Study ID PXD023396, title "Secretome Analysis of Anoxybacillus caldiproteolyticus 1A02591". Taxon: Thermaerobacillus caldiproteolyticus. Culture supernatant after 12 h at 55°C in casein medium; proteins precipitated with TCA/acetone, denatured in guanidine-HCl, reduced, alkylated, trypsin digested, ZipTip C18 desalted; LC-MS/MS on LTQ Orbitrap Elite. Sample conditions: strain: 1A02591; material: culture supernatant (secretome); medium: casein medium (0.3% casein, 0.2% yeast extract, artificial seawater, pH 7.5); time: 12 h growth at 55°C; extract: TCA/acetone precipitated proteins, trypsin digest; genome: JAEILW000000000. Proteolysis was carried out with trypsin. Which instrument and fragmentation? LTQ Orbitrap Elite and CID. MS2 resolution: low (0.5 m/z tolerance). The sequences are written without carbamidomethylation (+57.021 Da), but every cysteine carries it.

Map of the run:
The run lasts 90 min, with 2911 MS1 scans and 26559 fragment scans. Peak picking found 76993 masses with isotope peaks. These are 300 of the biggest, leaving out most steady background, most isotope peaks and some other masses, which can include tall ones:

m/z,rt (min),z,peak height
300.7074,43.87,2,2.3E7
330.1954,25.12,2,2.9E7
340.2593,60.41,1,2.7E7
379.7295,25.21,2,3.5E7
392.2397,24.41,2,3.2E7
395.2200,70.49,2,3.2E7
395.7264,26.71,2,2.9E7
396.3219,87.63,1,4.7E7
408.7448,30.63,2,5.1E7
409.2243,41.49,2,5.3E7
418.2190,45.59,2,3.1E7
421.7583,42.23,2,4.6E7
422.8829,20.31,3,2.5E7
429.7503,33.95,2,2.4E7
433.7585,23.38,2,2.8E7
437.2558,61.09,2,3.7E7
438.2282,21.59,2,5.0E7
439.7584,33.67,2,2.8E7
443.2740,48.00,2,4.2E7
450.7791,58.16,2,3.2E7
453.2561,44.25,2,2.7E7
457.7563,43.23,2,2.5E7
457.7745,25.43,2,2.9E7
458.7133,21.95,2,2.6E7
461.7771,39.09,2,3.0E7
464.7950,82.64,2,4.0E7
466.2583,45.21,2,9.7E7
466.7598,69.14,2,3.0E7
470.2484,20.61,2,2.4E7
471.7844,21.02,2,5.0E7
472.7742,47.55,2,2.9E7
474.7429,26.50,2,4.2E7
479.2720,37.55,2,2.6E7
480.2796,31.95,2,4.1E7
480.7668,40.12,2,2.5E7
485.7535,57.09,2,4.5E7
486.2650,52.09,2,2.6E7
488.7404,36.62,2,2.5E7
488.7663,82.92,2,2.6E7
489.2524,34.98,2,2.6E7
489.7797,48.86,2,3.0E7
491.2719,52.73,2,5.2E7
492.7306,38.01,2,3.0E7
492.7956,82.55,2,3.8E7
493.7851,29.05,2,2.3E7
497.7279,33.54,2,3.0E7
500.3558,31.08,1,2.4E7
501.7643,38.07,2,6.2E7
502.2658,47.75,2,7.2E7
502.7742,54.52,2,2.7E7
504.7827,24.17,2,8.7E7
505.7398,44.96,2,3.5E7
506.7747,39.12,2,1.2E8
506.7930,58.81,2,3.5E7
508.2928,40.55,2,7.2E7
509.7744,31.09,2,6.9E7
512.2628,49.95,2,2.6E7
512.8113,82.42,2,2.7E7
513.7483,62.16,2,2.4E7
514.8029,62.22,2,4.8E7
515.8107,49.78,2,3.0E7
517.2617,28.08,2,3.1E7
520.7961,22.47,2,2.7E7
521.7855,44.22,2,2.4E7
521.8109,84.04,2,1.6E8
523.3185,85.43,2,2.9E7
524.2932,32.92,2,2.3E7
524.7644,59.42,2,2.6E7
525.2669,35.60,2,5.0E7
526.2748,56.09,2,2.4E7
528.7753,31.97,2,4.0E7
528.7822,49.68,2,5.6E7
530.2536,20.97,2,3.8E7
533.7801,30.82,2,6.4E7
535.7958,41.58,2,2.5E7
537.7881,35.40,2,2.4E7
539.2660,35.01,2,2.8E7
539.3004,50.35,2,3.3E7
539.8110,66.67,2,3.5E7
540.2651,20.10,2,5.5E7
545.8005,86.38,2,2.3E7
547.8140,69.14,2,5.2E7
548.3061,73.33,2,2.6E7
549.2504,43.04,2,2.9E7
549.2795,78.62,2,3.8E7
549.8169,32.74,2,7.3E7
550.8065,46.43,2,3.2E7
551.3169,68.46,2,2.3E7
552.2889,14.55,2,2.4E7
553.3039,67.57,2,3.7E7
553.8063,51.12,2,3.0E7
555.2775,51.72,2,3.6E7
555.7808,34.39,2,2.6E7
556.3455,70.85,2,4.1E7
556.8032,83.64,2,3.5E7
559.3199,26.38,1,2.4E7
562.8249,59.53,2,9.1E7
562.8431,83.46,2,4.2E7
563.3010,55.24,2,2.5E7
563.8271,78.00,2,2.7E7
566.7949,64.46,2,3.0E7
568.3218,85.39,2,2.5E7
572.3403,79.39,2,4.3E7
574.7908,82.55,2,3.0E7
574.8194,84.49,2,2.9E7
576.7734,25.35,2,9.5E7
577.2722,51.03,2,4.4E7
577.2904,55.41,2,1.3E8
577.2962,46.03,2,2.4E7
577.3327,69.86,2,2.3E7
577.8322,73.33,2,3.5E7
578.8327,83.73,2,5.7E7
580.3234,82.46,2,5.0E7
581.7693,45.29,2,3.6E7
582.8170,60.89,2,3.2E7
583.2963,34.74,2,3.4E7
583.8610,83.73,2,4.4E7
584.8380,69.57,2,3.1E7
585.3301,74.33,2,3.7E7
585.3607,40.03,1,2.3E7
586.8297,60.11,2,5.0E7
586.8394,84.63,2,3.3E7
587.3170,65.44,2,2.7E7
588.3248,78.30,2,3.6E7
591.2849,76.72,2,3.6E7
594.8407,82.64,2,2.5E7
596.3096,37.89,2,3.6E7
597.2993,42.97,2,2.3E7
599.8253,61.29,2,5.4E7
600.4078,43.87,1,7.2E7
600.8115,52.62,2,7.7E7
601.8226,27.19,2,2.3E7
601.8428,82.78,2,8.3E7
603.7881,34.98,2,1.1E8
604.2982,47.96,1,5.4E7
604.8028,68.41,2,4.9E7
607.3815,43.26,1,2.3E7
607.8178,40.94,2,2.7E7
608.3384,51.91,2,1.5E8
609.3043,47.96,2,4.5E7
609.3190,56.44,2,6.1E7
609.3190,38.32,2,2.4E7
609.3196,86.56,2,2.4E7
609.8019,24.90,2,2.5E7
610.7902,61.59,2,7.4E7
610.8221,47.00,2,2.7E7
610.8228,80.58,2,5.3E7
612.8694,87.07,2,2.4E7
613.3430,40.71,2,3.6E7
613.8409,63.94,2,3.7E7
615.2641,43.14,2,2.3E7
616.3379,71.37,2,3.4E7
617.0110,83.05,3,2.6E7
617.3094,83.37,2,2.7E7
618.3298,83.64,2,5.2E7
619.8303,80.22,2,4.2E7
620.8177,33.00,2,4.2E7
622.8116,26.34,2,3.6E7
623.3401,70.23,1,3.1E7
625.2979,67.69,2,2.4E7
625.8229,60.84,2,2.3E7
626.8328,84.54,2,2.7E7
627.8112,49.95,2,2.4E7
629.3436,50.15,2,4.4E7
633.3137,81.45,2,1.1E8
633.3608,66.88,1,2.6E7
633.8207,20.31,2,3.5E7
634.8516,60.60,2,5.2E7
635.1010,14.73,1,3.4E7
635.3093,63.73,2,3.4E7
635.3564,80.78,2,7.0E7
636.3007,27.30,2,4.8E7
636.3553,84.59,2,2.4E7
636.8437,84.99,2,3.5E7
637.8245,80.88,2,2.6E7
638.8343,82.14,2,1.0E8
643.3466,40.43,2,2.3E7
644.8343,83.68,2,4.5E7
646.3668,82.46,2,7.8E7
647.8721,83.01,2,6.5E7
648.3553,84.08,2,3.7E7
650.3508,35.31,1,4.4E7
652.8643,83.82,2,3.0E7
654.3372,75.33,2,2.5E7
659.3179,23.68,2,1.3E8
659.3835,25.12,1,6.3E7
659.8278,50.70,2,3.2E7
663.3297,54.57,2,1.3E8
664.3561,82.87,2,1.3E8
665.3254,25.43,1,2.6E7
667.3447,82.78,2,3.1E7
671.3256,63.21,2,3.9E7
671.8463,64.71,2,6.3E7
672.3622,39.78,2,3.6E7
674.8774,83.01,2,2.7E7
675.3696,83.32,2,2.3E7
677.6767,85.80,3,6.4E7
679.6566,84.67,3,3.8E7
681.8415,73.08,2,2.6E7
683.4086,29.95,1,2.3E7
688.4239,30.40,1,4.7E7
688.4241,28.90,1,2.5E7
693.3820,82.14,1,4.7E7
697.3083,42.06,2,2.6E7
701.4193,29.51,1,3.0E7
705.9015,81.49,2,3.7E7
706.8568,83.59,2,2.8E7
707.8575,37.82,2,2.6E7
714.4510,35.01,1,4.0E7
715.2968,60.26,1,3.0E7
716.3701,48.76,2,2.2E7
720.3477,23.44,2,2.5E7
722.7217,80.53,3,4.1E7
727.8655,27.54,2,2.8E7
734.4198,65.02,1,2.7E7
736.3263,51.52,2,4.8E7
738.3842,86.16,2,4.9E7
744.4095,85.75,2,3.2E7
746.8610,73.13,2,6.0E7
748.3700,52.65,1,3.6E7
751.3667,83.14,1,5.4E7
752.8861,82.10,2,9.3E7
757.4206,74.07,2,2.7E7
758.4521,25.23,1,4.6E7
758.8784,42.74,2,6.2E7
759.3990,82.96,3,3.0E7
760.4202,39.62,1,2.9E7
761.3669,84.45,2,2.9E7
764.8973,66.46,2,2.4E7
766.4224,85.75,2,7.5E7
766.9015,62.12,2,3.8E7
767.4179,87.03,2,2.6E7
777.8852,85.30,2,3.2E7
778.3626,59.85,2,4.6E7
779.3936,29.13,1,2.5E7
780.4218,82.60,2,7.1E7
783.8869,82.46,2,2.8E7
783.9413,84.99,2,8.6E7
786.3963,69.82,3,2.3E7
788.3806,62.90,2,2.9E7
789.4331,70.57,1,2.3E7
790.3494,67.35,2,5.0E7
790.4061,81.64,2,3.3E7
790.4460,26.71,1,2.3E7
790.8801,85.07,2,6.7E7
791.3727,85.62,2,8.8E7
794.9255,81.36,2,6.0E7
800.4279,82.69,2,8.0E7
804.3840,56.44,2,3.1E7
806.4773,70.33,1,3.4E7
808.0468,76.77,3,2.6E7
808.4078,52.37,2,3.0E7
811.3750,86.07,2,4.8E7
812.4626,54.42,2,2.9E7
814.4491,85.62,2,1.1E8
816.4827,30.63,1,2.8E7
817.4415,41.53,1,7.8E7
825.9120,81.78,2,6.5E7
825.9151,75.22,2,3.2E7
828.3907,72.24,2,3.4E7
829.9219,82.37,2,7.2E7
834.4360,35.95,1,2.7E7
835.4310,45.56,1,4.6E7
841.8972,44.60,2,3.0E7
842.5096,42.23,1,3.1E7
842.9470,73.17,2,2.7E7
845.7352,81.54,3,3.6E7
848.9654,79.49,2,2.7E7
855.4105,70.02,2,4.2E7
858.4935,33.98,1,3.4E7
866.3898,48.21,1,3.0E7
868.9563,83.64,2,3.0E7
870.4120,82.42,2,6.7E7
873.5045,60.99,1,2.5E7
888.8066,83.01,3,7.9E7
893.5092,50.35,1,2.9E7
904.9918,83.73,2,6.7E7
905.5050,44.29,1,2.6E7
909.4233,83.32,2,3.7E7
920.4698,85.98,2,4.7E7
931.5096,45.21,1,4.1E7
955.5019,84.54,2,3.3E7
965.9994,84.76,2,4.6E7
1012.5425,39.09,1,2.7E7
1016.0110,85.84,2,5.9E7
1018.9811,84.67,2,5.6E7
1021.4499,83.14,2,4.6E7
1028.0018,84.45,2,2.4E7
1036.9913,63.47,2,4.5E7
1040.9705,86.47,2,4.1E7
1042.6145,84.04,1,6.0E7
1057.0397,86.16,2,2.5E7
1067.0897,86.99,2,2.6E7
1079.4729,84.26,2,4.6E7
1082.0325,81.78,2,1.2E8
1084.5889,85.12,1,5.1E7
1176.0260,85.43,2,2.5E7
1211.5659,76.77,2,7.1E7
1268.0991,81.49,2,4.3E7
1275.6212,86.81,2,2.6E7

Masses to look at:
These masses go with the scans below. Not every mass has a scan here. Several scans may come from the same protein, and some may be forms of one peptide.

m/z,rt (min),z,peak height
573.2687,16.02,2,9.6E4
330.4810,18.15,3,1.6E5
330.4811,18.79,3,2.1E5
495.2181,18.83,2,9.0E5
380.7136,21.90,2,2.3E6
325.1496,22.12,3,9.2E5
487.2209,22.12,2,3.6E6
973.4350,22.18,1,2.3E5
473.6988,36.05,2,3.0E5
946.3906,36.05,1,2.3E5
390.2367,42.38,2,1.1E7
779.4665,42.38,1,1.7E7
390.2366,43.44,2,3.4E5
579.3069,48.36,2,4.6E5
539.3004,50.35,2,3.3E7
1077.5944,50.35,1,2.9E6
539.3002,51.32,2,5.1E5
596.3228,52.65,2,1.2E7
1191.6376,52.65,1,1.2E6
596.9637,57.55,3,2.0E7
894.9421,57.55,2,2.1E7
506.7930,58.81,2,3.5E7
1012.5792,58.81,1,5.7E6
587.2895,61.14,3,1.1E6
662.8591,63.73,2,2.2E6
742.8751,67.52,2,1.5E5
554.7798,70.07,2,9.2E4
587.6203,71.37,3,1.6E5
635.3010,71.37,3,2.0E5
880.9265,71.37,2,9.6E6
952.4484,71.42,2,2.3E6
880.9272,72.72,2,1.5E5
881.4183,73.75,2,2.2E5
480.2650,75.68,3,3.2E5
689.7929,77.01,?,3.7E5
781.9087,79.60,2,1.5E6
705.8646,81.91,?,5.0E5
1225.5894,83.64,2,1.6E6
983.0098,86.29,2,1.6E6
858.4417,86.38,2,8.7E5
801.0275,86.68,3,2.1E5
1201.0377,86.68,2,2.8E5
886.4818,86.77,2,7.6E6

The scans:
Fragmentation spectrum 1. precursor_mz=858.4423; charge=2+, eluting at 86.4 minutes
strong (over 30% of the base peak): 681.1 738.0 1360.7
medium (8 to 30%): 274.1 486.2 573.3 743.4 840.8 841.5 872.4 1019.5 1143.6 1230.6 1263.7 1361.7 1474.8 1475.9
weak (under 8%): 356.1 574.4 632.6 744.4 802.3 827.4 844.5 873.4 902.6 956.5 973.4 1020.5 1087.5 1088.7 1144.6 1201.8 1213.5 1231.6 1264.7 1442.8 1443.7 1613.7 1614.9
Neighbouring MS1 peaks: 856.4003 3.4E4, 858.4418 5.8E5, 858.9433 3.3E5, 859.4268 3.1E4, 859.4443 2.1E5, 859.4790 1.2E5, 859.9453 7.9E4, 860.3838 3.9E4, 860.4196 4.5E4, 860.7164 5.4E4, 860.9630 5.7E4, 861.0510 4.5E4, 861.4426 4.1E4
Labelled peaks: y2 at 274.1, y4 at 486.2, y5 at 573.3, y7 at 743.4, y8 at 872.4, y9 at 1019.5, y11 at 1263.7, y11(2+) at 632.6, y12 at 1360.7, y12(2+) at 681.1, y13 at 1474.8, y13(2+) at 738.0, b3 at 356.1, b7 at 844.5, b8 at 973.4, b10 at 1143.6, b11 at 1230.6, b13 at 1442.8, b7-NH3 at 827.4, b8-NH3 at 956.5, b11-NH3 at 1213.5, y5 iso1 at 574.4, y7 iso1 at 744.4, y8 iso1 at 873.4, y9 iso1 at 1020.5, b10 iso1 at 1144.6, b11 iso1 at 1231.6, y11 iso1 at 1264.7, y12 iso1 at 1361.7, b13 iso1 at 1443.7, y13 iso1 at 1475.9
Peptide call: IQNPPFFEGLSPDVR - 0.99

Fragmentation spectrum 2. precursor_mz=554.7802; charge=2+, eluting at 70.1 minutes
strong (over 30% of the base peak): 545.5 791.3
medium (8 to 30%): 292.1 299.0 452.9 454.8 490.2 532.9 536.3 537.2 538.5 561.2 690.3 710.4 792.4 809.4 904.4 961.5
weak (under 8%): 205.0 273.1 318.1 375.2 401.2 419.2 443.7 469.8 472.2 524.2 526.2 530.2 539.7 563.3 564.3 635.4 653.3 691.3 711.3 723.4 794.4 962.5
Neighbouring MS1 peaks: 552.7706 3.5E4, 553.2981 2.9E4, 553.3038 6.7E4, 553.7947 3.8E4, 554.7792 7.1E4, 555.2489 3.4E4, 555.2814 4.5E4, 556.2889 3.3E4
Labelled peaks: y3 at 375.2, y4 at 490.2, y5 at 561.2, y6 at 690.3, y7 at 791.3, y8 at 904.4, y8(2+) at 452.9, y9 at 961.5, b2 at 205.0, b3 at 318.1, b4 at 419.2, y8-H2O(2+) at 443.7, b4-H2O at 401.2, b5-H2O at 530.2, precursor-H2O(2+) at 545.5, y6 iso1 at 691.3, y7 iso1 at 792.4
Peptide call: FGLTEADLDK - 0.99

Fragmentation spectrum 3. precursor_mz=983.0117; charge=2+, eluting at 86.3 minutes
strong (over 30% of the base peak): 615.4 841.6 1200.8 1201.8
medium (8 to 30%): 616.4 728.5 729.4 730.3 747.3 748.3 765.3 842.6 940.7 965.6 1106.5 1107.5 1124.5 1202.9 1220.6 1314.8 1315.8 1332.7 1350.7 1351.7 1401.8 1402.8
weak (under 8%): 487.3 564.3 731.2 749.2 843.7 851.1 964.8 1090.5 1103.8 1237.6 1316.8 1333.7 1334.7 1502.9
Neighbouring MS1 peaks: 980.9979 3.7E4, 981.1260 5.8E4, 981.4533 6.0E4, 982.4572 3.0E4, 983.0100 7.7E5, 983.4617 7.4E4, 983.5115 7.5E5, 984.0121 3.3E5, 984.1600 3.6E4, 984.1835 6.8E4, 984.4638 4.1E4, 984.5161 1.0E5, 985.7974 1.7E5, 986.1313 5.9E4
Labelled peaks: y5 at 487.3, y7 at 615.4, y8 at 728.5, y9 at 841.6, y10 at 940.7, y11 at 1103.8, y12 at 1200.8, y13 at 1314.8, y14 at 1401.8, y15 at 1502.9, b5 at 564.3, b7 at 765.3, b10 at 1124.5, b11 at 1237.6, b12 at 1350.7, b7-H2O at 747.3, b7-NH3 at 748.3, b10-H2O at 1106.5, b10-NH3 at 1107.5, b11-NH3 at 1220.6, b12-H2O at 1332.7, y7 iso1 at 616.4, y8 iso1 at 729.4, b7-NH3 iso1 at 749.2, y9 iso1 at 842.6, y12 iso1 at 1201.8, y13 iso1 at 1315.8, b12 iso1 at 1351.7, y14 iso1 at 1402.8
Peptide call: SCTNTSNPYVLIGAGLVAK - 0.99

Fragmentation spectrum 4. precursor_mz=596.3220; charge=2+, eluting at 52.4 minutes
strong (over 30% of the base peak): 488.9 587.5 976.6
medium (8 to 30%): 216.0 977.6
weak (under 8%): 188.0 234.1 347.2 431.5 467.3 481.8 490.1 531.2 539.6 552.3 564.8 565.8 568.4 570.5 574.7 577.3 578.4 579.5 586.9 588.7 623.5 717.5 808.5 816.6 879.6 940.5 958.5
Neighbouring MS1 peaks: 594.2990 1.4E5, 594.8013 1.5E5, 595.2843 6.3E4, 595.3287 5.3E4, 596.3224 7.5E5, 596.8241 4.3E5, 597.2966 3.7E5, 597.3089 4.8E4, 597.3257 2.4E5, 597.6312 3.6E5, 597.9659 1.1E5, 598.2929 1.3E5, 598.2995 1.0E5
Labelled peaks: y3 at 347.2, y7 at 808.5, y9 at 976.6, y9(2+) at 488.9, y10(2+) at 539.6, b2 at 216.0, b9-H2O at 940.5, a2 at 188.0, precursor-H2O(2+) at 587.5, y9 iso1 at 977.6
Peptide call: NTPAGQYLISK - 0.99

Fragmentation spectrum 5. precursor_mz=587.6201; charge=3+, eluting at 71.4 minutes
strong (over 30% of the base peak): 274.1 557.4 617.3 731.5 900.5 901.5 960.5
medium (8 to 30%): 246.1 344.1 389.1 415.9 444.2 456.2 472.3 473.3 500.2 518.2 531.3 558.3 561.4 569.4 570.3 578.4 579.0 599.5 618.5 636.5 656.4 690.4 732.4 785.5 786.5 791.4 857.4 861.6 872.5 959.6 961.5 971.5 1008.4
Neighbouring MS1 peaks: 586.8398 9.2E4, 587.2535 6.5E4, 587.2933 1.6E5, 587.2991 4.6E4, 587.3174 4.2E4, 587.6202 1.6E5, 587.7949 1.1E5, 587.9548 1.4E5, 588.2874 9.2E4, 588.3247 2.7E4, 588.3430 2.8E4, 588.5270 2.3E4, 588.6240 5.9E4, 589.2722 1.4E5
Relative to scan 2, the neutral mass is about 652.29 Da heavier. The peaks in common include scan 2's y5, y6 and y7. Shifted by that mass: that scan's b2 to 857.4 (b9 here).
Labelled peaks: y5 at 561.4, y6 at 690.4, y7 at 791.4, b9 at 857.4, b6-H2O at 578.4, y4-H2O or y9-H2O(2+) at 472.3, b13(2+) or b7-NH3 at 636.5
Peptide call: APQGNQGFGLTEADLDK - 0.90

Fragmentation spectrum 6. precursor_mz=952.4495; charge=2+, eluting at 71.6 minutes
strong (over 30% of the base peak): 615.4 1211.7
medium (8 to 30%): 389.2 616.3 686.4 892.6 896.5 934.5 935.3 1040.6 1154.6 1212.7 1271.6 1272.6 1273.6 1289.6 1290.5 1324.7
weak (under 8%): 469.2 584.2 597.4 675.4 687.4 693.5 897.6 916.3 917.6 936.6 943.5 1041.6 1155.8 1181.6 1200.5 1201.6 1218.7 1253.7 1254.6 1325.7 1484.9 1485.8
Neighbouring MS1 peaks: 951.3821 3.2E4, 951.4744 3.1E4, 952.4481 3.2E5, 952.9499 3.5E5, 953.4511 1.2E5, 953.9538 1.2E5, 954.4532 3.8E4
Labelled peaks: y3 at 389.2, y5 at 615.4, y6 at 686.4, y8 at 896.5, y10 at 1040.6, y11 at 1154.6, y12 at 1211.7, y13 at 1324.7, y14 at 1484.9, b6 at 693.5, b12 at 1218.7, b13 at 1289.6, y9-NH3 at 936.6, b9-NH3 at 934.5, b12-H2O at 1200.5, b13-H2O at 1271.6, b13-NH3 at 1272.6, precursor-H2O(2+) at 943.5, y5 iso1 at 616.3, y6 iso1 at 687.4, y8 iso1 at 897.6, y10 iso1 at 1041.6, y11 iso1 at 1155.8, y12 iso1 at 1212.7, b13-NH3 iso1 at 1273.6, b13 iso1 at 1290.5, y13 iso1 at 1325.7, y14 iso1 at 1485.8
Peptide call: GCTTCIGNSGPLAPELEK - 0.99

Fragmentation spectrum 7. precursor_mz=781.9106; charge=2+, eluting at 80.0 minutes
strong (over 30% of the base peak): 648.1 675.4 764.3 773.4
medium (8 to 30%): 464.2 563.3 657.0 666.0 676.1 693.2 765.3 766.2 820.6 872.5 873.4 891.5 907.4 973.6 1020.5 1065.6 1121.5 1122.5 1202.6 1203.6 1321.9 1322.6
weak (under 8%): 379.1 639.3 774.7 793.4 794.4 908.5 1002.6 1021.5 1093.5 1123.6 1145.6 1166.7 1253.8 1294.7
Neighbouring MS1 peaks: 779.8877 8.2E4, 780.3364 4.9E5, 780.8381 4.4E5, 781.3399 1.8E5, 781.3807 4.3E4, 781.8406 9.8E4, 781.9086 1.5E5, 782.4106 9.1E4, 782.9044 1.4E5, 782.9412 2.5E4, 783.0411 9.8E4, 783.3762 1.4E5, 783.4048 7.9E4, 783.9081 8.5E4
Labelled peaks: y3 at 379.1, y7 at 793.4, y8 at 907.4, y9 at 1020.5, y10 at 1121.5, y12 at 1321.9, y9-H2O at 1002.6, y11-H2O at 1202.6, b6-NH3 at 639.3, b11-H2O at 1166.7, precursor-H2O(2+) at 773.4, y8 iso1 at 908.5, y9 iso1 at 1021.5, y10 iso1 at 1122.5, y11-H2O iso1 at 1203.6
Peptide call: QITVTLNGEEVTMK - 0.85 or another sequence or form - 0.15

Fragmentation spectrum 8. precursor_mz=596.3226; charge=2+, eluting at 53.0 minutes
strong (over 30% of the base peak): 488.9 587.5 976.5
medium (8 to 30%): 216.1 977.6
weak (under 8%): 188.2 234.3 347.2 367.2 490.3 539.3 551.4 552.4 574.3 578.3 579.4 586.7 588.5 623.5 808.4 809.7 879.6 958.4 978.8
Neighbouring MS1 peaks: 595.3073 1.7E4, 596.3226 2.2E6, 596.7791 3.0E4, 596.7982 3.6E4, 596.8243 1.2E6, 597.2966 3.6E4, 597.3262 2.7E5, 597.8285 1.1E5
The same precursor as scan 4. Recurring here: that scan's b2, y3, y7, y9, y9(2+) and y10(2+).
Labelled peaks: y3 at 347.2, y7 at 808.4, y9 at 976.5, y9(2+) at 488.9, y10(2+) at 539.3, b2 at 216.1, a2 at 188.2, precursor-H2O(2+) at 587.5, y9 iso1 at 977.6
Peptide call: NTPAGQYLISK - 0.99

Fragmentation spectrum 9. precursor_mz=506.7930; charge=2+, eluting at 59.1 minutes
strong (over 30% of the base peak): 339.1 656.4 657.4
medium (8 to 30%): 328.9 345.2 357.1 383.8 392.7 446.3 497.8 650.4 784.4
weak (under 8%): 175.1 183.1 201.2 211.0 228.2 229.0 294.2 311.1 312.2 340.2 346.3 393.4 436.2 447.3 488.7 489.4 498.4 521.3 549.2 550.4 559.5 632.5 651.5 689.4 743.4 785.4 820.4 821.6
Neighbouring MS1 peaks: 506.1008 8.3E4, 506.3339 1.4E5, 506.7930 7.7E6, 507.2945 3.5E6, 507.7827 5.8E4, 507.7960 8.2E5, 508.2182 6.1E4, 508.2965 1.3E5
Labelled peaks: y1 at 175.1, y3 at 345.2, y4 at 446.3, y6 at 656.4, y6(2+) at 328.9, y7 at 784.4, y7(2+) at 392.7, b3 at 357.1, y7-H2O(2+) at 383.8, b2-H2O at 211.0, b3-H2O at 339.1, b4-H2O at 436.2, b5-H2O at 549.2, b6-H2O at 650.4, b8-H2O at 820.4, precursor-H2O(2+) at 497.8, y4 iso1 at 447.3, b6-H2O iso1 at 651.5, y6 iso1 at 657.4, y7 iso1 at 785.4, b8-H2O iso1 at 821.6
Peptide call: EVQPLTGLR - 0.99

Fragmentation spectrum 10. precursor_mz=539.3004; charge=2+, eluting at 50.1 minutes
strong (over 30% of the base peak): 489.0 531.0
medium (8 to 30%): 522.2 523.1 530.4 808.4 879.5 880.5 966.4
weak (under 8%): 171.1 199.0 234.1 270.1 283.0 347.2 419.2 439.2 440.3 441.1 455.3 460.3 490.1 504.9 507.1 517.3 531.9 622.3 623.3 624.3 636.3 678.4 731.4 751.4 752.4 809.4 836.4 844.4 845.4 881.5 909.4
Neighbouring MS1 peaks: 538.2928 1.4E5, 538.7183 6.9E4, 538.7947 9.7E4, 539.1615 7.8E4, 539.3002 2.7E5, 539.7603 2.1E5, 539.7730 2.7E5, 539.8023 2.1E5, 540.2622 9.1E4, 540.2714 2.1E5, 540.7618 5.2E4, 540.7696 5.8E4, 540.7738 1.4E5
Compared with scan 4, this peptide measures about 114.04 Da lighter. The peaks in common include scan 4's y3, y7 and y9(2+).
Labelled peaks: y2 at 234.1, y3 at 347.2, y4 at 460.3, y5 at 623.3, y6 at 751.4, y7 at 808.4, y8 at 879.5, y8(2+) at 440.3, y9(2+) at 489.0, b2 at 199.0, b3 at 270.1, b5 at 455.3, b7 at 731.4, b8 at 844.4, a2 at 171.1, precursor-H2O(2+) at 530.4, y5 iso1 at 624.3, y6 iso1 at 752.4, y7 iso1 at 809.4, b8 iso1 at 845.4, y8 iso1 at 880.5
Peptide call: TPAGQYLISK - 0.99

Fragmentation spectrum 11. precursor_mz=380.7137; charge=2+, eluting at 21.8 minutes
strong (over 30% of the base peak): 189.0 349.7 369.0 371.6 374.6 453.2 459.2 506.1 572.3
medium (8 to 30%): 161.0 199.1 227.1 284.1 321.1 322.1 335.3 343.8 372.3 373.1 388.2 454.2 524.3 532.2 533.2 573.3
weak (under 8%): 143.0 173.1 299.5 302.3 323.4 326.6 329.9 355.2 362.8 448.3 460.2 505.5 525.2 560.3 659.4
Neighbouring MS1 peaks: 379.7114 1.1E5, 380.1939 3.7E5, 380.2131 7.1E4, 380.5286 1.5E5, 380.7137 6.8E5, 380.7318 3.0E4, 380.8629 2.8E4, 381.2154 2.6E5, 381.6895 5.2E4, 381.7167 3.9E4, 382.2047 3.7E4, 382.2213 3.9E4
Labelled peaks: y4 at 388.2, y5 at 459.2, y6 at 572.3, y7 at 659.4, b2 at 189.0, b3 at 302.3, y7-H2O(2+) at 321.1, b3-H2O at 284.1, b4-H2O at 355.2, a2 at 161.0, precursor-H2O(2+) at 371.6, y5 iso1 at 460.2, y6 iso1 at 573.3
Peptide call: TSLAPGSK - 0.75 or another sequence or form - 0.25

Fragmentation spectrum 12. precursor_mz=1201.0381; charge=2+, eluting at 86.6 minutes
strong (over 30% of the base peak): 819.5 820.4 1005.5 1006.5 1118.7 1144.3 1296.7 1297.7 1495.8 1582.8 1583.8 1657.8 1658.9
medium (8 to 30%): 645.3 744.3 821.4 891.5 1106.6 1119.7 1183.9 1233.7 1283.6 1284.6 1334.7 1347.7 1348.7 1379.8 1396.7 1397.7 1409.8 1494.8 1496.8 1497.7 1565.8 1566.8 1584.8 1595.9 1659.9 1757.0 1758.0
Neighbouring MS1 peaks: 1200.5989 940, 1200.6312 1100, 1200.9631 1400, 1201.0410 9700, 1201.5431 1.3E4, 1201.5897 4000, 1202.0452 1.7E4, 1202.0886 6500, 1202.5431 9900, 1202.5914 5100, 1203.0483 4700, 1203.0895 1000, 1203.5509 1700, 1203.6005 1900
Labelled peaks: y7 at 819.5, y8 at 1005.5, y9 at 1118.7, y10 at 1233.7, y11 at 1347.7, y12 at 1494.8, y13 at 1657.8, y14 at 1757.0, b6 at 645.3, b7 at 744.3, b11 at 1283.6, b12 at 1396.7, b13 at 1582.8, b13-NH3 at 1565.8, y7 iso1 at 820.4, y8 iso1 at 1006.5, y9 iso1 at 1119.7, b11 iso1 at 1284.6, y11 iso1 at 1348.7, b12 iso1 at 1397.7, y12 iso1 at 1495.8, b13-NH3 iso1 at 1566.8, b13 iso1 at 1583.8, y13 iso1 at 1658.9, y14 iso1 at 1758.0
Peptide call: DKDGNDVYFNDIWPSMEEVK - 0.90

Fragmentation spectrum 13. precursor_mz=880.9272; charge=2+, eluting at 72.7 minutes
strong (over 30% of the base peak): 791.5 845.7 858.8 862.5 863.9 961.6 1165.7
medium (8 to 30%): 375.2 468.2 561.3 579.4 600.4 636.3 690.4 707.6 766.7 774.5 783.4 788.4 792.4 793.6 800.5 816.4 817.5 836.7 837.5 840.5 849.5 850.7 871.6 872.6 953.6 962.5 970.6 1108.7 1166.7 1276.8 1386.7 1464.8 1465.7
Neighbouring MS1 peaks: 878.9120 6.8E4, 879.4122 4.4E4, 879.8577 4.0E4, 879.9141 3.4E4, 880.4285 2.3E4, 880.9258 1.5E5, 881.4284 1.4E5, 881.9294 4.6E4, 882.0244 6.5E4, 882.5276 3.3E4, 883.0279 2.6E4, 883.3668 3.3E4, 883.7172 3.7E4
The same neutral mass as scan 5, at another charge. The peaks in common include scan 5's y5, y6 and y7.
Labelled peaks: y3 at 375.2, y5 at 561.3, y6 at 690.4, y7 at 791.5, y9 at 961.6, y10 at 1108.7, y11 at 1165.7, y14 at 1464.8, y16(2+) at 845.7, b5 at 468.2, b8 at 800.5, b10 at 970.6, b14 at 1386.7, y7-NH3 at 774.5, y12-NH3 at 1276.8, y16-H2O(2+) at 836.7, b6-NH3 at 579.4, b7-NH3 at 636.3, b8-NH3 at 783.4, b10-NH3 at 953.6, y7 iso1 at 792.4, y9 iso1 at 962.5, y11 iso1 at 1166.7
Peptide call: APQGNQGFGLTEADLDK - 0.99

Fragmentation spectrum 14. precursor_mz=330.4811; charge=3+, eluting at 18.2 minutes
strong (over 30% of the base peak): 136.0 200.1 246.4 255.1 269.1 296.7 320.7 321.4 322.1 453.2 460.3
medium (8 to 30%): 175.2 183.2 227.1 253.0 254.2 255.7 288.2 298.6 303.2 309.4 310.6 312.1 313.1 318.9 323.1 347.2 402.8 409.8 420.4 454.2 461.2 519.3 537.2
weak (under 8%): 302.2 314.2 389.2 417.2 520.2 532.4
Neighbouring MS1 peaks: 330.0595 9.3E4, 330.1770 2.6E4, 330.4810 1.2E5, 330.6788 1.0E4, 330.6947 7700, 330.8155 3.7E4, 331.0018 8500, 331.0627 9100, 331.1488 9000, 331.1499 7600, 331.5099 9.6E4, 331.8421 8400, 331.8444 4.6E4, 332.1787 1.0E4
Labelled peaks: y1 at 175.2, y2 at 322.1, y3 at 453.2, y3(2+) at 227.1, y6(2+) at 409.8, b5 at 537.2, b5(2+) at 269.1, b5-H2O at 519.3, y3 iso1 at 454.2
Peptide call: GNHEVMM(ox)R - 0.90 or GNHEVM(ox)MR - 0.10
These differ only in where the modification sits.

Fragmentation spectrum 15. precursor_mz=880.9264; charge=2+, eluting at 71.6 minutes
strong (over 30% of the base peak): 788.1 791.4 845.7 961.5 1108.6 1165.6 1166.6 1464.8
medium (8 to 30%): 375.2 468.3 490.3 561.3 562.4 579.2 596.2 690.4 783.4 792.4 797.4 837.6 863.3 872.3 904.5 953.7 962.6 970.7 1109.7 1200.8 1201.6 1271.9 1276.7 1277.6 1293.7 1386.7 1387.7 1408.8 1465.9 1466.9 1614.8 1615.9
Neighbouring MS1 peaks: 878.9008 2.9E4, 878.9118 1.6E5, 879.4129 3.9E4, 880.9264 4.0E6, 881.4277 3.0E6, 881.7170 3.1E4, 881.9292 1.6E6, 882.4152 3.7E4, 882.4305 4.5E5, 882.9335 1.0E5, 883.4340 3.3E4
Same neutral mass as scan 5, at another charge and at about the same time. Shared peaks include scan 5's y5, y6 and y7.
Labelled peaks: y3 at 375.2, y4 at 490.3, y5 at 561.3, y6 at 690.4, y7 at 791.4, y8 at 904.5, y9 at 961.5, y10 at 1108.6, y11 at 1165.6, y12 at 1293.7, y14 at 1464.8, y16(2+) at 845.7, b5 at 468.3, b6 at 596.2, b14 at 1386.7, b16 at 1614.8, y12-NH3 at 1276.7, y15-H2O(2+) at 788.1, b6-NH3 at 579.2, b8-NH3 at 783.4, y5 iso1 at 562.4, y7 iso1 at 792.4, y9 iso1 at 962.6, y10 iso1 at 1109.7, y11 iso1 at 1166.6, y12-NH3 iso1 at 1277.6, b14 iso1 at 1387.7, y14 iso1 at 1465.9, b16 iso1 at 1615.9
Peptide call: APQGNQGFGLTEADLDK - 0.99

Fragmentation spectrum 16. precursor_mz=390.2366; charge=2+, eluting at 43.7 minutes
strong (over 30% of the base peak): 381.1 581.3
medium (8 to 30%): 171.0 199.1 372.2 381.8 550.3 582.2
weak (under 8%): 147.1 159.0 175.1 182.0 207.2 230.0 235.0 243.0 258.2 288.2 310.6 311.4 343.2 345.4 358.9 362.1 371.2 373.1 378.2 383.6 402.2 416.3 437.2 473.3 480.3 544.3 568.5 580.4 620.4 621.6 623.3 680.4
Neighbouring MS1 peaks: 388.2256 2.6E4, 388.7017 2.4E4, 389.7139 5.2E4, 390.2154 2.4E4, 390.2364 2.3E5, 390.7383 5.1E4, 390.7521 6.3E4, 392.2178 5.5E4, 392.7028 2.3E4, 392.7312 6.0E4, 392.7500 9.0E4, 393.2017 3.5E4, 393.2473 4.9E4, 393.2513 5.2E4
Labelled peaks: y1 at 147.1, y4 at 480.3, y5 at 581.3, y6 at 680.4, b2 at 199.1, a2 at 171.0, precursor-H2O(2+) at 381.1, y5 iso1 at 582.2
Peptide call: VVTGYLK - 0.90

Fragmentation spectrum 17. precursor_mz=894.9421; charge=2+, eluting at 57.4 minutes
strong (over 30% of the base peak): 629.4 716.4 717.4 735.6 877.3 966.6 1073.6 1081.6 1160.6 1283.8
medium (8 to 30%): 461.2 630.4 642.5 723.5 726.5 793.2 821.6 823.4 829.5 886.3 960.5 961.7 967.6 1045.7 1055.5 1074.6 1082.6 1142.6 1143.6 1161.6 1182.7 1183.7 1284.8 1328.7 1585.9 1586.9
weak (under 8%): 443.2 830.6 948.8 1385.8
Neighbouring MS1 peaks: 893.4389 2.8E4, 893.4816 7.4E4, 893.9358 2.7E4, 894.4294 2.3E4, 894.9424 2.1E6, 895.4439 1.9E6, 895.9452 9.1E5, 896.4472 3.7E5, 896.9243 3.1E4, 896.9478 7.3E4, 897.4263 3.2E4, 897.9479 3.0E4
Labelled peaks: y5 at 461.2, y7 at 629.4, y8 at 716.4, y9 at 829.5, y10 at 966.6, y11 at 1081.6, y12 at 1182.7, y13 at 1283.8, y13(2+) at 642.5, y15(2+) at 735.6, y16(2+) at 793.2, y17(2+) at 821.6, b8 at 823.4, b9 at 960.5, b10 at 1073.6, b11 at 1160.6, b13 at 1328.7, b14 at 1385.8, b16 at 1585.9, y5-H2O at 443.2, y15-H2O(2+) at 726.5, b10-H2O at 1055.5, b11-H2O at 1142.6, precursor-H2O(2+) at 886.3, y7 iso1 at 630.4, y8 iso1 at 717.4, y9 iso1 at 830.6, y10 iso1 at 967.6, b10 iso1 at 1074.6, y11 iso1 at 1082.6, b11-H2O iso1 at 1143.6, b11 iso1 at 1161.6, y12 iso1 at 1183.7, y13 iso1 at 1284.8, b16 iso1 at 1586.9
Peptide call: FGDSVTTDHISPAGSIGK - 0.99

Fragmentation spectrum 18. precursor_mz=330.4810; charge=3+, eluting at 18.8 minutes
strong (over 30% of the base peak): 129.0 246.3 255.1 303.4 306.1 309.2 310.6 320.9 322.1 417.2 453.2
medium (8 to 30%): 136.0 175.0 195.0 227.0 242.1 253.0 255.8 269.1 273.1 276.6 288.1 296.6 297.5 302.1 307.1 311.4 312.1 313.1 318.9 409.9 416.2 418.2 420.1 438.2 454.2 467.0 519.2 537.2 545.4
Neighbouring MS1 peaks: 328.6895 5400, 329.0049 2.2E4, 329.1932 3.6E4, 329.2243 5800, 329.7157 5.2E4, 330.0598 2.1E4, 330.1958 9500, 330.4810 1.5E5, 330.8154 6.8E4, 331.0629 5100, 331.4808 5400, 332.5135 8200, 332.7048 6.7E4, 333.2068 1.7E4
Same precursor as scan 14. A modification may sit on another residue here, which would move the fragments between the two sites. The peaks in common include that scan's b5, b5(2+), y1, y3 and y6(2+).
Labelled peaks: y1 at 175.0, y2 at 306.1, y3 at 453.2, y4(2+) at 276.6, y6(2+) at 409.9, b3 at 309.2, b4 at 438.2, b5 at 537.2, b5(2+) at 269.1, y2-H2O at 288.1, b4-H2O at 420.1, b5-H2O at 519.2, y3 iso1 at 454.2
Peptide call: GNHEVM(ox)MR - 0.80 or GNHEVMM(ox)R - 0.15
These differ only in where the modification sits.

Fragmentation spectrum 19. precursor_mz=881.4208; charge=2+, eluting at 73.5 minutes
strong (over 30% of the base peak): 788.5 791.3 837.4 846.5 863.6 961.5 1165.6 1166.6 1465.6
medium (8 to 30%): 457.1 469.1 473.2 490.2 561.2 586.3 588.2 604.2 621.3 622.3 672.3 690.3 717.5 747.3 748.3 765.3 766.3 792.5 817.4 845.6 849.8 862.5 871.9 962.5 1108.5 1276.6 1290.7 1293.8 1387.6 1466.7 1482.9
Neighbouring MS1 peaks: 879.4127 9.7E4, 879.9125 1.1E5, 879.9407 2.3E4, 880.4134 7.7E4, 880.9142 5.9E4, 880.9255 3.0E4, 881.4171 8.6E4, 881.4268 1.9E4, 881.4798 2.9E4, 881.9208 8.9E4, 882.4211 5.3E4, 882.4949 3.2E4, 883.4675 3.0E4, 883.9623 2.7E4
Compared with scan 13, this peptide measures about 0.99 Da heavier. Shared peaks include scan 13's y5, y6, y7, y9, y10 and y11.
Labelled peaks: y4 at 490.2, y5 at 561.2, y6 at 690.3, y7 at 791.3, y9 at 961.5, y10 at 1108.5, y11 at 1165.6, y14 at 1465.6, b5 at 469.1, b14 at 1387.6, y4-NH3 at 473.2, y6-H2O at 672.3, y12-NH3 at 1276.6, y15-H2O(2+) at 788.5, y7 iso1 at 792.5, y9 iso1 at 962.5, y11 iso1 at 1166.6, y14 iso1 at 1466.7
Peptide call: APQGN(deam)QGFGLTEADLDK - 0.95

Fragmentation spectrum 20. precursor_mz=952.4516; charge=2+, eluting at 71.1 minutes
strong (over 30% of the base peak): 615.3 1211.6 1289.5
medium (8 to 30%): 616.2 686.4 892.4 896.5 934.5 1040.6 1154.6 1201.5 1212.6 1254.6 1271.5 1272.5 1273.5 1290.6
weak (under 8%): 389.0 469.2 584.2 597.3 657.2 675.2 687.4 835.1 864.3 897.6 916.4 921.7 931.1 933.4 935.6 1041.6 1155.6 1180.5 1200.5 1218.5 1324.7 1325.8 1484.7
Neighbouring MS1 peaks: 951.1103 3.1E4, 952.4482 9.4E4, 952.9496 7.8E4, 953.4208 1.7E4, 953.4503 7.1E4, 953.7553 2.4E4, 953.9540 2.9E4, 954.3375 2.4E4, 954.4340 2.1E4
Same precursor as scan 6 and at about the same time. The peaks in common include scan 6's y5, y6, y8, y10, y11, y12, y13 and y14.
Labelled peaks: y5 at 615.3, y6 at 686.4, y8 at 896.5, y10 at 1040.6, y11 at 1154.6, y12 at 1211.6, y13 at 1324.7, y14 at 1484.7, b8 at 864.3, b12 at 1218.5, b13 at 1289.5, b6-H2O at 675.2, b9-H2O at 933.4, b12-H2O at 1200.5, b12-NH3 at 1201.5, b13-H2O at 1271.5, b13-NH3 at 1272.5, y5 iso1 at 616.2, y6 iso1 at 687.4, y8 iso1 at 897.6, y10 iso1 at 1041.6, y11 iso1 at 1155.6, y12 iso1 at 1212.6, b13-NH3 iso1 at 1273.5, b13 iso1 at 1290.6, y13 iso1 at 1325.8
Peptide call: GCTTCIGNSGPLAPELEK - 0.99

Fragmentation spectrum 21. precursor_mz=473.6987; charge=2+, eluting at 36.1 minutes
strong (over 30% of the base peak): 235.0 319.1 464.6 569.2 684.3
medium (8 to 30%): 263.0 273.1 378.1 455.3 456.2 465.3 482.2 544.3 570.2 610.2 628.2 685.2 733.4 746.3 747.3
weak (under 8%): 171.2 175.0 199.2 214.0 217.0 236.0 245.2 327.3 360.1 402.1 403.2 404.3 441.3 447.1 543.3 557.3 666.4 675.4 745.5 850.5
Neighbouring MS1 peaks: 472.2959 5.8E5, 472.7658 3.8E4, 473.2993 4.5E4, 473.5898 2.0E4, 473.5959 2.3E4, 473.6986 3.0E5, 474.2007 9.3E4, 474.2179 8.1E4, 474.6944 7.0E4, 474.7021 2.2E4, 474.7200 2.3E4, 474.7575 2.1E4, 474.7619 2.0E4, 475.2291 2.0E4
Labelled peaks: y1 at 175.0, y3 at 319.1, y4 at 482.2, y5 at 569.2, y6 at 684.3, b2 at 263.0, b3 at 378.1, b5 at 628.2, b6 at 685.2, y6-H2O at 666.4, b3-H2O at 360.1, b4-H2O at 447.1, b5-H2O at 610.2, a2 at 235.0, precursor-H2O(2+) at 464.6, y5 iso1 at 570.2
Peptide call: DFN(deam)SYGSR - 0.99

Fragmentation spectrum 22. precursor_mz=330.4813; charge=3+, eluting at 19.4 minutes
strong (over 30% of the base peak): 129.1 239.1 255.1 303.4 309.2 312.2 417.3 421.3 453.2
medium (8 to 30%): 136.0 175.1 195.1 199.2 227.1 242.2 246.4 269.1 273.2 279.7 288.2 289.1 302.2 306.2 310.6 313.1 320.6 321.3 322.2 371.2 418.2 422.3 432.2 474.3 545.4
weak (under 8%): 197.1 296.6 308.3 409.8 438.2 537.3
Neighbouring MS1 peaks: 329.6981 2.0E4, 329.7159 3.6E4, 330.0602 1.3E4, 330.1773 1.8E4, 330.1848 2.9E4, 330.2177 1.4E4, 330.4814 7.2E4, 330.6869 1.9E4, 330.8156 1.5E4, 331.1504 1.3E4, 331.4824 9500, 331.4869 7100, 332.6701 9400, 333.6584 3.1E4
Same precursor as scan 14. A modification may sit on another residue here, which would move the fragments between the two sites. Shared peaks include that scan's b5, b5(2+), y1, y3, y3(2+) and y6(2+).
Labelled peaks: y1 at 175.1, y2 at 306.2, y3 at 453.2, y3(2+) at 227.1, y6(2+) at 409.8, b3 at 309.2, b4 at 438.2, b5 at 537.3, b5(2+) at 269.1, y2-H2O at 288.2
Peptide call: GNHEVM(ox)MR - 0.85 or GNHEVMM(ox)R - 0.10
These differ only in where the modification sits.

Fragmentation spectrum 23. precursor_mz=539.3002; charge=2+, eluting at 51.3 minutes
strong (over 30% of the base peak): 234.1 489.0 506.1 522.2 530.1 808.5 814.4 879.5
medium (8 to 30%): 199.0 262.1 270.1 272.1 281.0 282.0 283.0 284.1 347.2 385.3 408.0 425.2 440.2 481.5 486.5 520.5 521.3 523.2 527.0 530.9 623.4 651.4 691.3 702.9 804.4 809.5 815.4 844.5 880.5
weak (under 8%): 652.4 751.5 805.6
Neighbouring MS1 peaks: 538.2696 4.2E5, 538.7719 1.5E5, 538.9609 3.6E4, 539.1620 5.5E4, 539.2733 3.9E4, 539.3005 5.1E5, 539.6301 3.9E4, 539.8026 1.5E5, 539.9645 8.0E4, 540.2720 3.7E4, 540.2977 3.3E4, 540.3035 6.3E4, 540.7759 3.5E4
The same precursor as scan 10. Recurring here: scan 10's y2, y3, y5, y6, y7, y8, y8(2+) and y9(2+).
Labelled peaks: y2 at 234.1, y3 at 347.2, y5 at 623.4, y6 at 751.5, y7 at 808.5, y8 at 879.5, y8(2+) at 440.2, y9(2+) at 489.0, b2 at 199.0, b3 at 270.1, b8 at 844.5, precursor-H2O(2+) at 530.1, y7 iso1 at 809.5, y8 iso1 at 880.5
Peptide call: TPAGQYLISK - 0.99

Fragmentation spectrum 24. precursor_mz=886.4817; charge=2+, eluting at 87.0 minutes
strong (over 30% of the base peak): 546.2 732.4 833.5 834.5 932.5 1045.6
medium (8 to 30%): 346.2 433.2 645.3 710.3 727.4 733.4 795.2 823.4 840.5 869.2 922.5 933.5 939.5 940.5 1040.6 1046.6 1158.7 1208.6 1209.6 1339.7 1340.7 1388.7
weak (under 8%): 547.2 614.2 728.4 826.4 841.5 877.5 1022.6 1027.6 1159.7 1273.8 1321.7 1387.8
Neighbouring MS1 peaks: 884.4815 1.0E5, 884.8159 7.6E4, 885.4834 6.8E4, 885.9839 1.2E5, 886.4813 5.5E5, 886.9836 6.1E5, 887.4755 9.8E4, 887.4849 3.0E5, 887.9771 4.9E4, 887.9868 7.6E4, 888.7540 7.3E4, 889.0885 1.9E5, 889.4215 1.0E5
Labelled peaks: y3 at 346.2, y4 at 433.2, y5 at 546.2, y6 at 645.3, y7 at 732.4, y8 at 833.5, y9 at 932.5, y10 at 1045.6, y11 at 1158.7, y12 at 1273.8, y13 at 1387.8, b6 at 614.2, b7 at 727.4, b8 at 840.5, b9 at 939.5, b10 at 1040.6, b13 at 1339.7, y10-H2O at 1027.6, b7-NH3 at 710.3, b8-NH3 at 823.4, b9-NH3 at 922.5, b10-H2O at 1022.6, b12-H2O at 1208.6, b13-H2O at 1321.7, precursor-H2O(2+) at 877.5, y5 iso1 at 547.2, y7 iso1 at 733.4, y8 iso1 at 834.5, b8 iso1 at 841.5, y9 iso1 at 933.5, b9 iso1 at 940.5, y10 iso1 at 1046.6, y11 iso1 at 1159.7, b12-H2O iso1 at 1209.6, b13 iso1 at 1340.7
Peptide call: AIAENDLLVTSVLSGNR - 0.99

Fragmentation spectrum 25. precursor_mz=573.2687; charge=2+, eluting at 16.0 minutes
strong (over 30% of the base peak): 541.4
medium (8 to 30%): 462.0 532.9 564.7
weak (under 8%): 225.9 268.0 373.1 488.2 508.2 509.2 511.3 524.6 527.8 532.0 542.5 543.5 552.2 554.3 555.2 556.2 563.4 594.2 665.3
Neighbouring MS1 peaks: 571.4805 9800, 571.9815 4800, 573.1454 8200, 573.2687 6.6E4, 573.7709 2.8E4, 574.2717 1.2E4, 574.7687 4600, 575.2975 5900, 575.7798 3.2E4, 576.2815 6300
Labelled peaks: -
Peptide call: not identified

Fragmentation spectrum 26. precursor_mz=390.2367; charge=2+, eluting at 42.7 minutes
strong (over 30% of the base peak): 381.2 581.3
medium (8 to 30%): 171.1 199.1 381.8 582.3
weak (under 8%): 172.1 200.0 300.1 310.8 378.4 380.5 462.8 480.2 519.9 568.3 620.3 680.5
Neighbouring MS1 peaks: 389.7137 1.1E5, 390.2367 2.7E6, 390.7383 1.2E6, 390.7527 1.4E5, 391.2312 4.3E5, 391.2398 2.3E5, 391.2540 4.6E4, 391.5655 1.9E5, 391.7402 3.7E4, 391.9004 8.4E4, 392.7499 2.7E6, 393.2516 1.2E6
Same precursor as scan 16. Recurring here: that scan's b2, y4, y5 and y6.
Labelled peaks: y4 at 480.2, y5 at 581.3, y6 at 680.5, b2 at 199.1, b3 at 300.1, a2 at 171.1, precursor-H2O(2+) at 381.2, y5 iso1 at 582.3
Peptide call: VVTGYLK - 0.99

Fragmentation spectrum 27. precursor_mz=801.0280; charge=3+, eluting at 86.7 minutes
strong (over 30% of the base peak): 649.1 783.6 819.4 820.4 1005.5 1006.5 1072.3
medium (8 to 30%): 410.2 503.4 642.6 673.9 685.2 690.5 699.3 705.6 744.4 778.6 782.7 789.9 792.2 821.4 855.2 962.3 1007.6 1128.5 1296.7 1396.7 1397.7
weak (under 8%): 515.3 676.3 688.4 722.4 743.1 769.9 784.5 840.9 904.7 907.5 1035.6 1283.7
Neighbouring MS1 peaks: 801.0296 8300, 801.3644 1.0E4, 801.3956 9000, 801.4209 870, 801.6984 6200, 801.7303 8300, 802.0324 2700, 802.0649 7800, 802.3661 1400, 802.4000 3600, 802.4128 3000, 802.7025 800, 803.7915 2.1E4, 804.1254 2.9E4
The same neutral mass as scan 12, at another charge and at about the same time. Shared peaks include scan 12's b7, b11, b12, y7 and y8.
Labelled peaks: y6 at 722.4, y7 at 819.4, y7(2+) at 410.2, y8 at 1005.5, y8(2+) at 503.4, b7 at 744.4, b8 at 907.5, b11 at 1283.7, b11(2+) at 642.6, b12 at 1396.7, b12(2+) at 699.3, b13(2+) at 792.2, b14(2+) at 840.9, y7 iso1 at 820.4, y8 iso1 at 1006.5, b12 iso1 at 1397.7
Peptide call: DKDGNDVYFNDIWPSMEEVK - 0.90

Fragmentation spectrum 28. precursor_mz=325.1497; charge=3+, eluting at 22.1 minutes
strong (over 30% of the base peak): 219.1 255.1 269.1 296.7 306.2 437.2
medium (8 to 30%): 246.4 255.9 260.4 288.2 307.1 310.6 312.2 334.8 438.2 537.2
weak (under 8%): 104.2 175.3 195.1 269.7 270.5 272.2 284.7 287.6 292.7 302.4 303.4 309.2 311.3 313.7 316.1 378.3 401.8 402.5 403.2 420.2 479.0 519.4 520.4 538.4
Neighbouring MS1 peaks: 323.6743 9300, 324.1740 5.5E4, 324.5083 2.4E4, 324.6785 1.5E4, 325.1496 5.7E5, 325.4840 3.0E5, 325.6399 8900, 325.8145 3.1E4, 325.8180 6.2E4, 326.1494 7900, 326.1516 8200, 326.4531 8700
Against scan 14, the neutral mass is about 15.99 Da lighter. Recurring here: scan 14's b5 and y1. Moved by the same mass, divided by the ion's charge: that scan's y2 to 306.2, y3 to 437.2, y6(2+) to 401.8.
Labelled peaks: y1 at 175.3, y2 at 306.2, y3 at 437.2, y6(2+) at 401.8, b3 at 309.2, b5 at 537.2, b6(2+) at 334.8, y2-H2O at 288.2, b5-H2O(2+) or y4-NH3(2+) at 260.4, b5(2+) or y4(2+) at 269.1, imm. M at 104.2, b5 iso1 at 538.4
Peptide call: GNHEVMMR - 0.99

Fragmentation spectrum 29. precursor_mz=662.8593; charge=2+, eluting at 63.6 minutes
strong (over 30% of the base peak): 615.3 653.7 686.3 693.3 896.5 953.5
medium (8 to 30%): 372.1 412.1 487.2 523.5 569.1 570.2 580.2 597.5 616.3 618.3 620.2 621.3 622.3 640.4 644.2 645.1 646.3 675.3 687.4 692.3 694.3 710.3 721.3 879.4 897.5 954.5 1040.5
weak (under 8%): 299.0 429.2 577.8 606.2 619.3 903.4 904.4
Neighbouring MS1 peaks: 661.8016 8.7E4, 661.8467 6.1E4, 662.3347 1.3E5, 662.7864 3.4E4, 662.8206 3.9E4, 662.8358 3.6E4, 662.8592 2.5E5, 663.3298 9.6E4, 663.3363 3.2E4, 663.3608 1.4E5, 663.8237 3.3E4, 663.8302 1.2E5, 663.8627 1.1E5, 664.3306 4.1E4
Compared with scan 6, the neutral mass is about 579.18 Da lighter. The peaks in common include scan 6's y5, y6, y8 and y10. Moved by the same mass: scan 6's b13 to 710.3 (b8 here).
Labelled peaks: y5 at 615.3, y6 at 686.3, y8 at 896.5, y9 at 953.5, y10 at 1040.5, y11(2+) at 577.8, y12(2+) at 606.2, b4 at 372.1, b5 at 429.2, b8 at 710.3, b5-NH3 at 412.1, b7-NH3 at 622.3, b8-H2O at 692.3, b8-NH3 at 693.3, precursor-H2O(2+) at 653.7, y5 iso1 at 616.3, y6 iso1 at 687.4, b8-NH3 iso1 at 694.3, y8 iso1 at 897.5, y9 iso1 at 954.5
Peptide call: IGNSGPLAPELEK - 0.99

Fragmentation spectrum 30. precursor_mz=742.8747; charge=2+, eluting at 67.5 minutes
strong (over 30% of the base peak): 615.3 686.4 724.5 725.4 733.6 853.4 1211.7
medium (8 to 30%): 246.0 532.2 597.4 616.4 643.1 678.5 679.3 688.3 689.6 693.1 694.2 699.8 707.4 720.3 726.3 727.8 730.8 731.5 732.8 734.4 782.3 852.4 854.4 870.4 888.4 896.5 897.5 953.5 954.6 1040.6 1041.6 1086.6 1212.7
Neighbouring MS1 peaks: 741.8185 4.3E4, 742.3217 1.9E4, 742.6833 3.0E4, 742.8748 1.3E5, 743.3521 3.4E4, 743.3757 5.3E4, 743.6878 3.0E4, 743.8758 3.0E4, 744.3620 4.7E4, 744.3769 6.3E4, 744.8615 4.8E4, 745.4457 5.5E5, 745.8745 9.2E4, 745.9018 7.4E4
Against scan 29, this peptide measures about 160.03 Da heavier. The peaks in common include scan 29's y5, y6, y8, y9 and y10. Shifted by that mass: scan 29's b4 to 532.2 (b5 here), b8 to 870.4 (b9 here).
Labelled peaks: y5 at 615.3, y6 at 686.4, y8 at 896.5, y9 at 953.5, y10 at 1040.6, y12 at 1211.7, b5 at 532.2, b9 at 870.4, b8-NH3 at 782.3, b9-H2O at 852.4, b9-NH3 at 853.4, a2 at 246.0, y5-H2O or y12-H2O(2+) at 597.4, precursor-H2O(2+) at 733.6, y5 iso1 at 616.4, b9-NH3 iso1 at 854.4, y8 iso1 at 897.5, y9 iso1 at 954.6, y10 iso1 at 1041.6, y12 iso1 at 1212.7
Peptide call: CIGNSGPLAPELEK - 0.90

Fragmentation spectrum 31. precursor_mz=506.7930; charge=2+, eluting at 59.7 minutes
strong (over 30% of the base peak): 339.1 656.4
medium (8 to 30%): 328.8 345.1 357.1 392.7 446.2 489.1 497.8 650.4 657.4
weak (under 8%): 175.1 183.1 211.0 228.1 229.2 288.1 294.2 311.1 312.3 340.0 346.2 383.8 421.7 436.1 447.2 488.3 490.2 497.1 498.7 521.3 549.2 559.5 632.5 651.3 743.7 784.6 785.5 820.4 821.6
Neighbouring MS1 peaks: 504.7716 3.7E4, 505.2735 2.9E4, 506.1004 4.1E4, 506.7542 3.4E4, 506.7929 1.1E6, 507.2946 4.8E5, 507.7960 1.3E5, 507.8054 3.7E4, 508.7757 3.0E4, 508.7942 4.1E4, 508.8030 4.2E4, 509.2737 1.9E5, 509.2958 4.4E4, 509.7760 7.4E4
Same precursor as scan 9. Shared peaks include that scan's b3, y1, y3, y4, y6, y6(2+) and y7(2+).
Labelled peaks: y1 at 175.1, y3 at 345.1, y4 at 446.2, y5 at 559.5, y6 at 656.4, y6(2+) at 328.8, y7(2+) at 392.7, b2 at 229.2, b3 at 357.1, b2-H2O at 211.0, b3-H2O at 339.1, b4-H2O at 436.1, b5-H2O at 549.2, b6-H2O at 650.4, b8-H2O at 820.4, precursor-H2O(2+) at 497.8, y4 iso1 at 447.2, y6 iso1 at 657.4, b8-H2O iso1 at 821.6
Peptide call: EVQPLTGLR - 0.99

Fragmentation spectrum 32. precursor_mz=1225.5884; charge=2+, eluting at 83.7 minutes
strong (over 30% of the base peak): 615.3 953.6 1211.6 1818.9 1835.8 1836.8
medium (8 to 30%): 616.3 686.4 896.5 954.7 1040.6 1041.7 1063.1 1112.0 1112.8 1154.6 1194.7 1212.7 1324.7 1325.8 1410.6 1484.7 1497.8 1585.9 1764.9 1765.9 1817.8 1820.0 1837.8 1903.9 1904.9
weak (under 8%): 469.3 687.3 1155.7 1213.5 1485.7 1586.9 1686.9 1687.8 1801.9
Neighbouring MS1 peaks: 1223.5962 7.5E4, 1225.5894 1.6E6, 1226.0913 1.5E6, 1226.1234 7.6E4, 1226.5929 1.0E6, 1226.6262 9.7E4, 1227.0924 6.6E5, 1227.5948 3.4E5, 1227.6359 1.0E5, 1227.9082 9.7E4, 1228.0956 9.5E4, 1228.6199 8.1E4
Against scan 20, this peptide measures about 546.27 Da heavier. Recurring here: that scan's y5, y6, y8, y10, y11, y12, y13 and y14. Shifted by that mass: that scan's b8 to 1410.6 (b13 here), b12 to 1764.9 (b17 here), b13 to 1835.8 (b18 here).
Labelled peaks: y5 at 615.3, y6 at 686.4, y8 at 896.5, y9 at 953.6, y10 at 1040.6, y11 at 1154.6, y12 at 1211.6, y13 at 1324.7, y14 at 1484.7, y15 at 1585.9, y16 at 1686.9, y18 at 1903.9, y21(2+) at 1112.0, b13 at 1410.6, b14 at 1497.8, b17 at 1764.9, b18 at 1835.8, y12-NH3 at 1194.7, b18-H2O at 1817.8, b18-NH3 at 1818.9, y5 iso1 at 616.3, y6 iso1 at 687.3, y9 iso1 at 954.7, y10 iso1 at 1041.7, y11 iso1 at 1155.7, y12 iso1 at 1212.7, y13 iso1 at 1325.8, y14 iso1 at 1485.7, y15 iso1 at 1586.9, y16 iso1 at 1687.8, b17 iso1 at 1765.9, b18-NH3 iso1 at 1820.0, b18 iso1 at 1836.8, y18 iso1 at 1904.9
Peptide call: NIVGYGCTTCIGNSGPLAPELEK - 0.99

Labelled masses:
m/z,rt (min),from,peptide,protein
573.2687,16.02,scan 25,unlabelled,-
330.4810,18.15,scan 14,GNHEVMM(ox)R (site uncertain),Aconitate hydratase (A0A7V9Z9G2)
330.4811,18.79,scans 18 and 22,GNHEVM(ox)MR (site uncertain),Aconitate hydratase (A0A7V9Z9G2)
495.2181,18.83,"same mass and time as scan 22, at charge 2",GNHEVM(ox)MR (site uncertain),Aconitate hydratase (A0A7V9Z9G2)
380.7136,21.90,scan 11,TSLAPGSK (uncertain),"Aconitate hydratase (A0A7V9Z9G2), if the peptide is right"
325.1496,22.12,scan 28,GNHEVMMR,Aconitate hydratase (A0A7V9Z9G2)
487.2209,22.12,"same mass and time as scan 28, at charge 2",GNHEVMMR,Aconitate hydratase (A0A7V9Z9G2)
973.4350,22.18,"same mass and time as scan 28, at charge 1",GNHEVMMR,Aconitate hydratase (A0A7V9Z9G2)
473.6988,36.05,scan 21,DFN(deam)SYGSR,Aconitate hydratase (A0A7V9Z9G2)
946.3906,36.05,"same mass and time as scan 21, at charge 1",DFN(deam)SYGSR,Aconitate hydratase (A0A7V9Z9G2)
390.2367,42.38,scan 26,VVTGYLK,Aconitate hydratase (A0A7V9Z9G2)
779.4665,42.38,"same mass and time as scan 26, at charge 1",VVTGYLK,Aconitate hydratase (A0A7V9Z9G2)
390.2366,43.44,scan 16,VVTGYLK,Aconitate hydratase (A0A7V9Z9G2)
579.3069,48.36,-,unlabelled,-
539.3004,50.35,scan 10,TPAGQYLISK,Aconitate hydratase (A0A7V9Z9G2)
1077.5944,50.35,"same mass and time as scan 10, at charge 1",TPAGQYLISK,Aconitate hydratase (A0A7V9Z9G2)
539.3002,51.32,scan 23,TPAGQYLISK,Aconitate hydratase (A0A7V9Z9G2)
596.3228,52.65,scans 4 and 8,NTPAGQYLISK,Aconitate hydratase (A0A7V9Z9G2)
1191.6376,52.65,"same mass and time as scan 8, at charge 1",NTPAGQYLISK,Aconitate hydratase (A0A7V9Z9G2)
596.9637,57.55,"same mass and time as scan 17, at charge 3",FGDSVTTDHISPAGSIGK,Aconitate hydratase (A0A7V9Z9G2)
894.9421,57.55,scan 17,FGDSVTTDHISPAGSIGK,Aconitate hydratase (A0A7V9Z9G2)
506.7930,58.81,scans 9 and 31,EVQPLTGLR,Aconitate hydratase (A0A7V9Z9G2)
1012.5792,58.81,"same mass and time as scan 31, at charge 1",EVQPLTGLR,Aconitate hydratase (A0A7V9Z9G2)
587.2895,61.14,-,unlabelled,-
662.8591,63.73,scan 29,IGNSGPLAPELEK,Aconitate hydratase (A0A7V9Z9G2)
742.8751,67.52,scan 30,CIGNSGPLAPELEK,Aconitate hydratase (A0A7V9Z9G2)
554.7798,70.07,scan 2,FGLTEADLDK,Aconitate hydratase (A0A7V9Z9G2)
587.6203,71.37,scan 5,APQGNQGFGLTEADLDK,Aconitate hydratase (A0A7V9Z9G2)
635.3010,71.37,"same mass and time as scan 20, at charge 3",GCTTCIGNSGPLAPELEK,Aconitate hydratase (A0A7V9Z9G2)
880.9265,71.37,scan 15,APQGNQGFGLTEADLDK,Aconitate hydratase (A0A7V9Z9G2)
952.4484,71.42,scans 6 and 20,GCTTCIGNSGPLAPELEK,Aconitate hydratase (A0A7V9Z9G2)
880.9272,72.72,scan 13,APQGNQGFGLTEADLDK,Aconitate hydratase (A0A7V9Z9G2)
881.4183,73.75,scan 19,APQGN(deam)QGFGLTEADLDK,Aconitate hydratase (A0A7V9Z9G2)
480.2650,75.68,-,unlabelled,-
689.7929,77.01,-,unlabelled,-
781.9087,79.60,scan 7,QITVTLNGEEVTMK,Aconitate hydratase (A0A7V9Z9G2)
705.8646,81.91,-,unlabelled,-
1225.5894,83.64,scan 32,NIVGYGCTTCIGNSGPLAPELEK,Aconitate hydratase (A0A7V9Z9G2)
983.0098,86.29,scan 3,SCTNTSNPYVLIGAGLVAK,Aconitate hydratase (A0A7V9Z9G2)
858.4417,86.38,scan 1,IQNPPFFEGLSPDVR,Aconitate hydratase (A0A7V9Z9G2)
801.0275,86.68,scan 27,DKDGNDVYFNDIWPSMEEVK,Aconitate hydratase (A0A7V9Z9G2)
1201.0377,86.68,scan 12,DKDGNDVYFNDIWPSMEEVK,Aconitate hydratase (A0A7V9Z9G2)
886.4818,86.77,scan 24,AIAENDLLVTSVLSGNR,Aconitate hydratase (A0A7V9Z9G2)

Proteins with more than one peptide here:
- Scans 1, 2, 3, 4, 5, 6, 7, 8, 9, 10, 12, 13, 14, 15, 16, 17, 18, 19, 20, 21, 22, 23, 24, 26, 27, 28, 29, 30, 31 and 32: 18 peptides of Aconitate hydratase (HNR31_003237, A0A7V9Z9G2, Thermaerobacillus caldiproteolyticus). These scans cover residues 402-432, 443-461, 484-490, 504-543, 585-604, 650-673, 678-706, 712-719 and 721-728 of its 903 residues. Scan 11 may belong here too.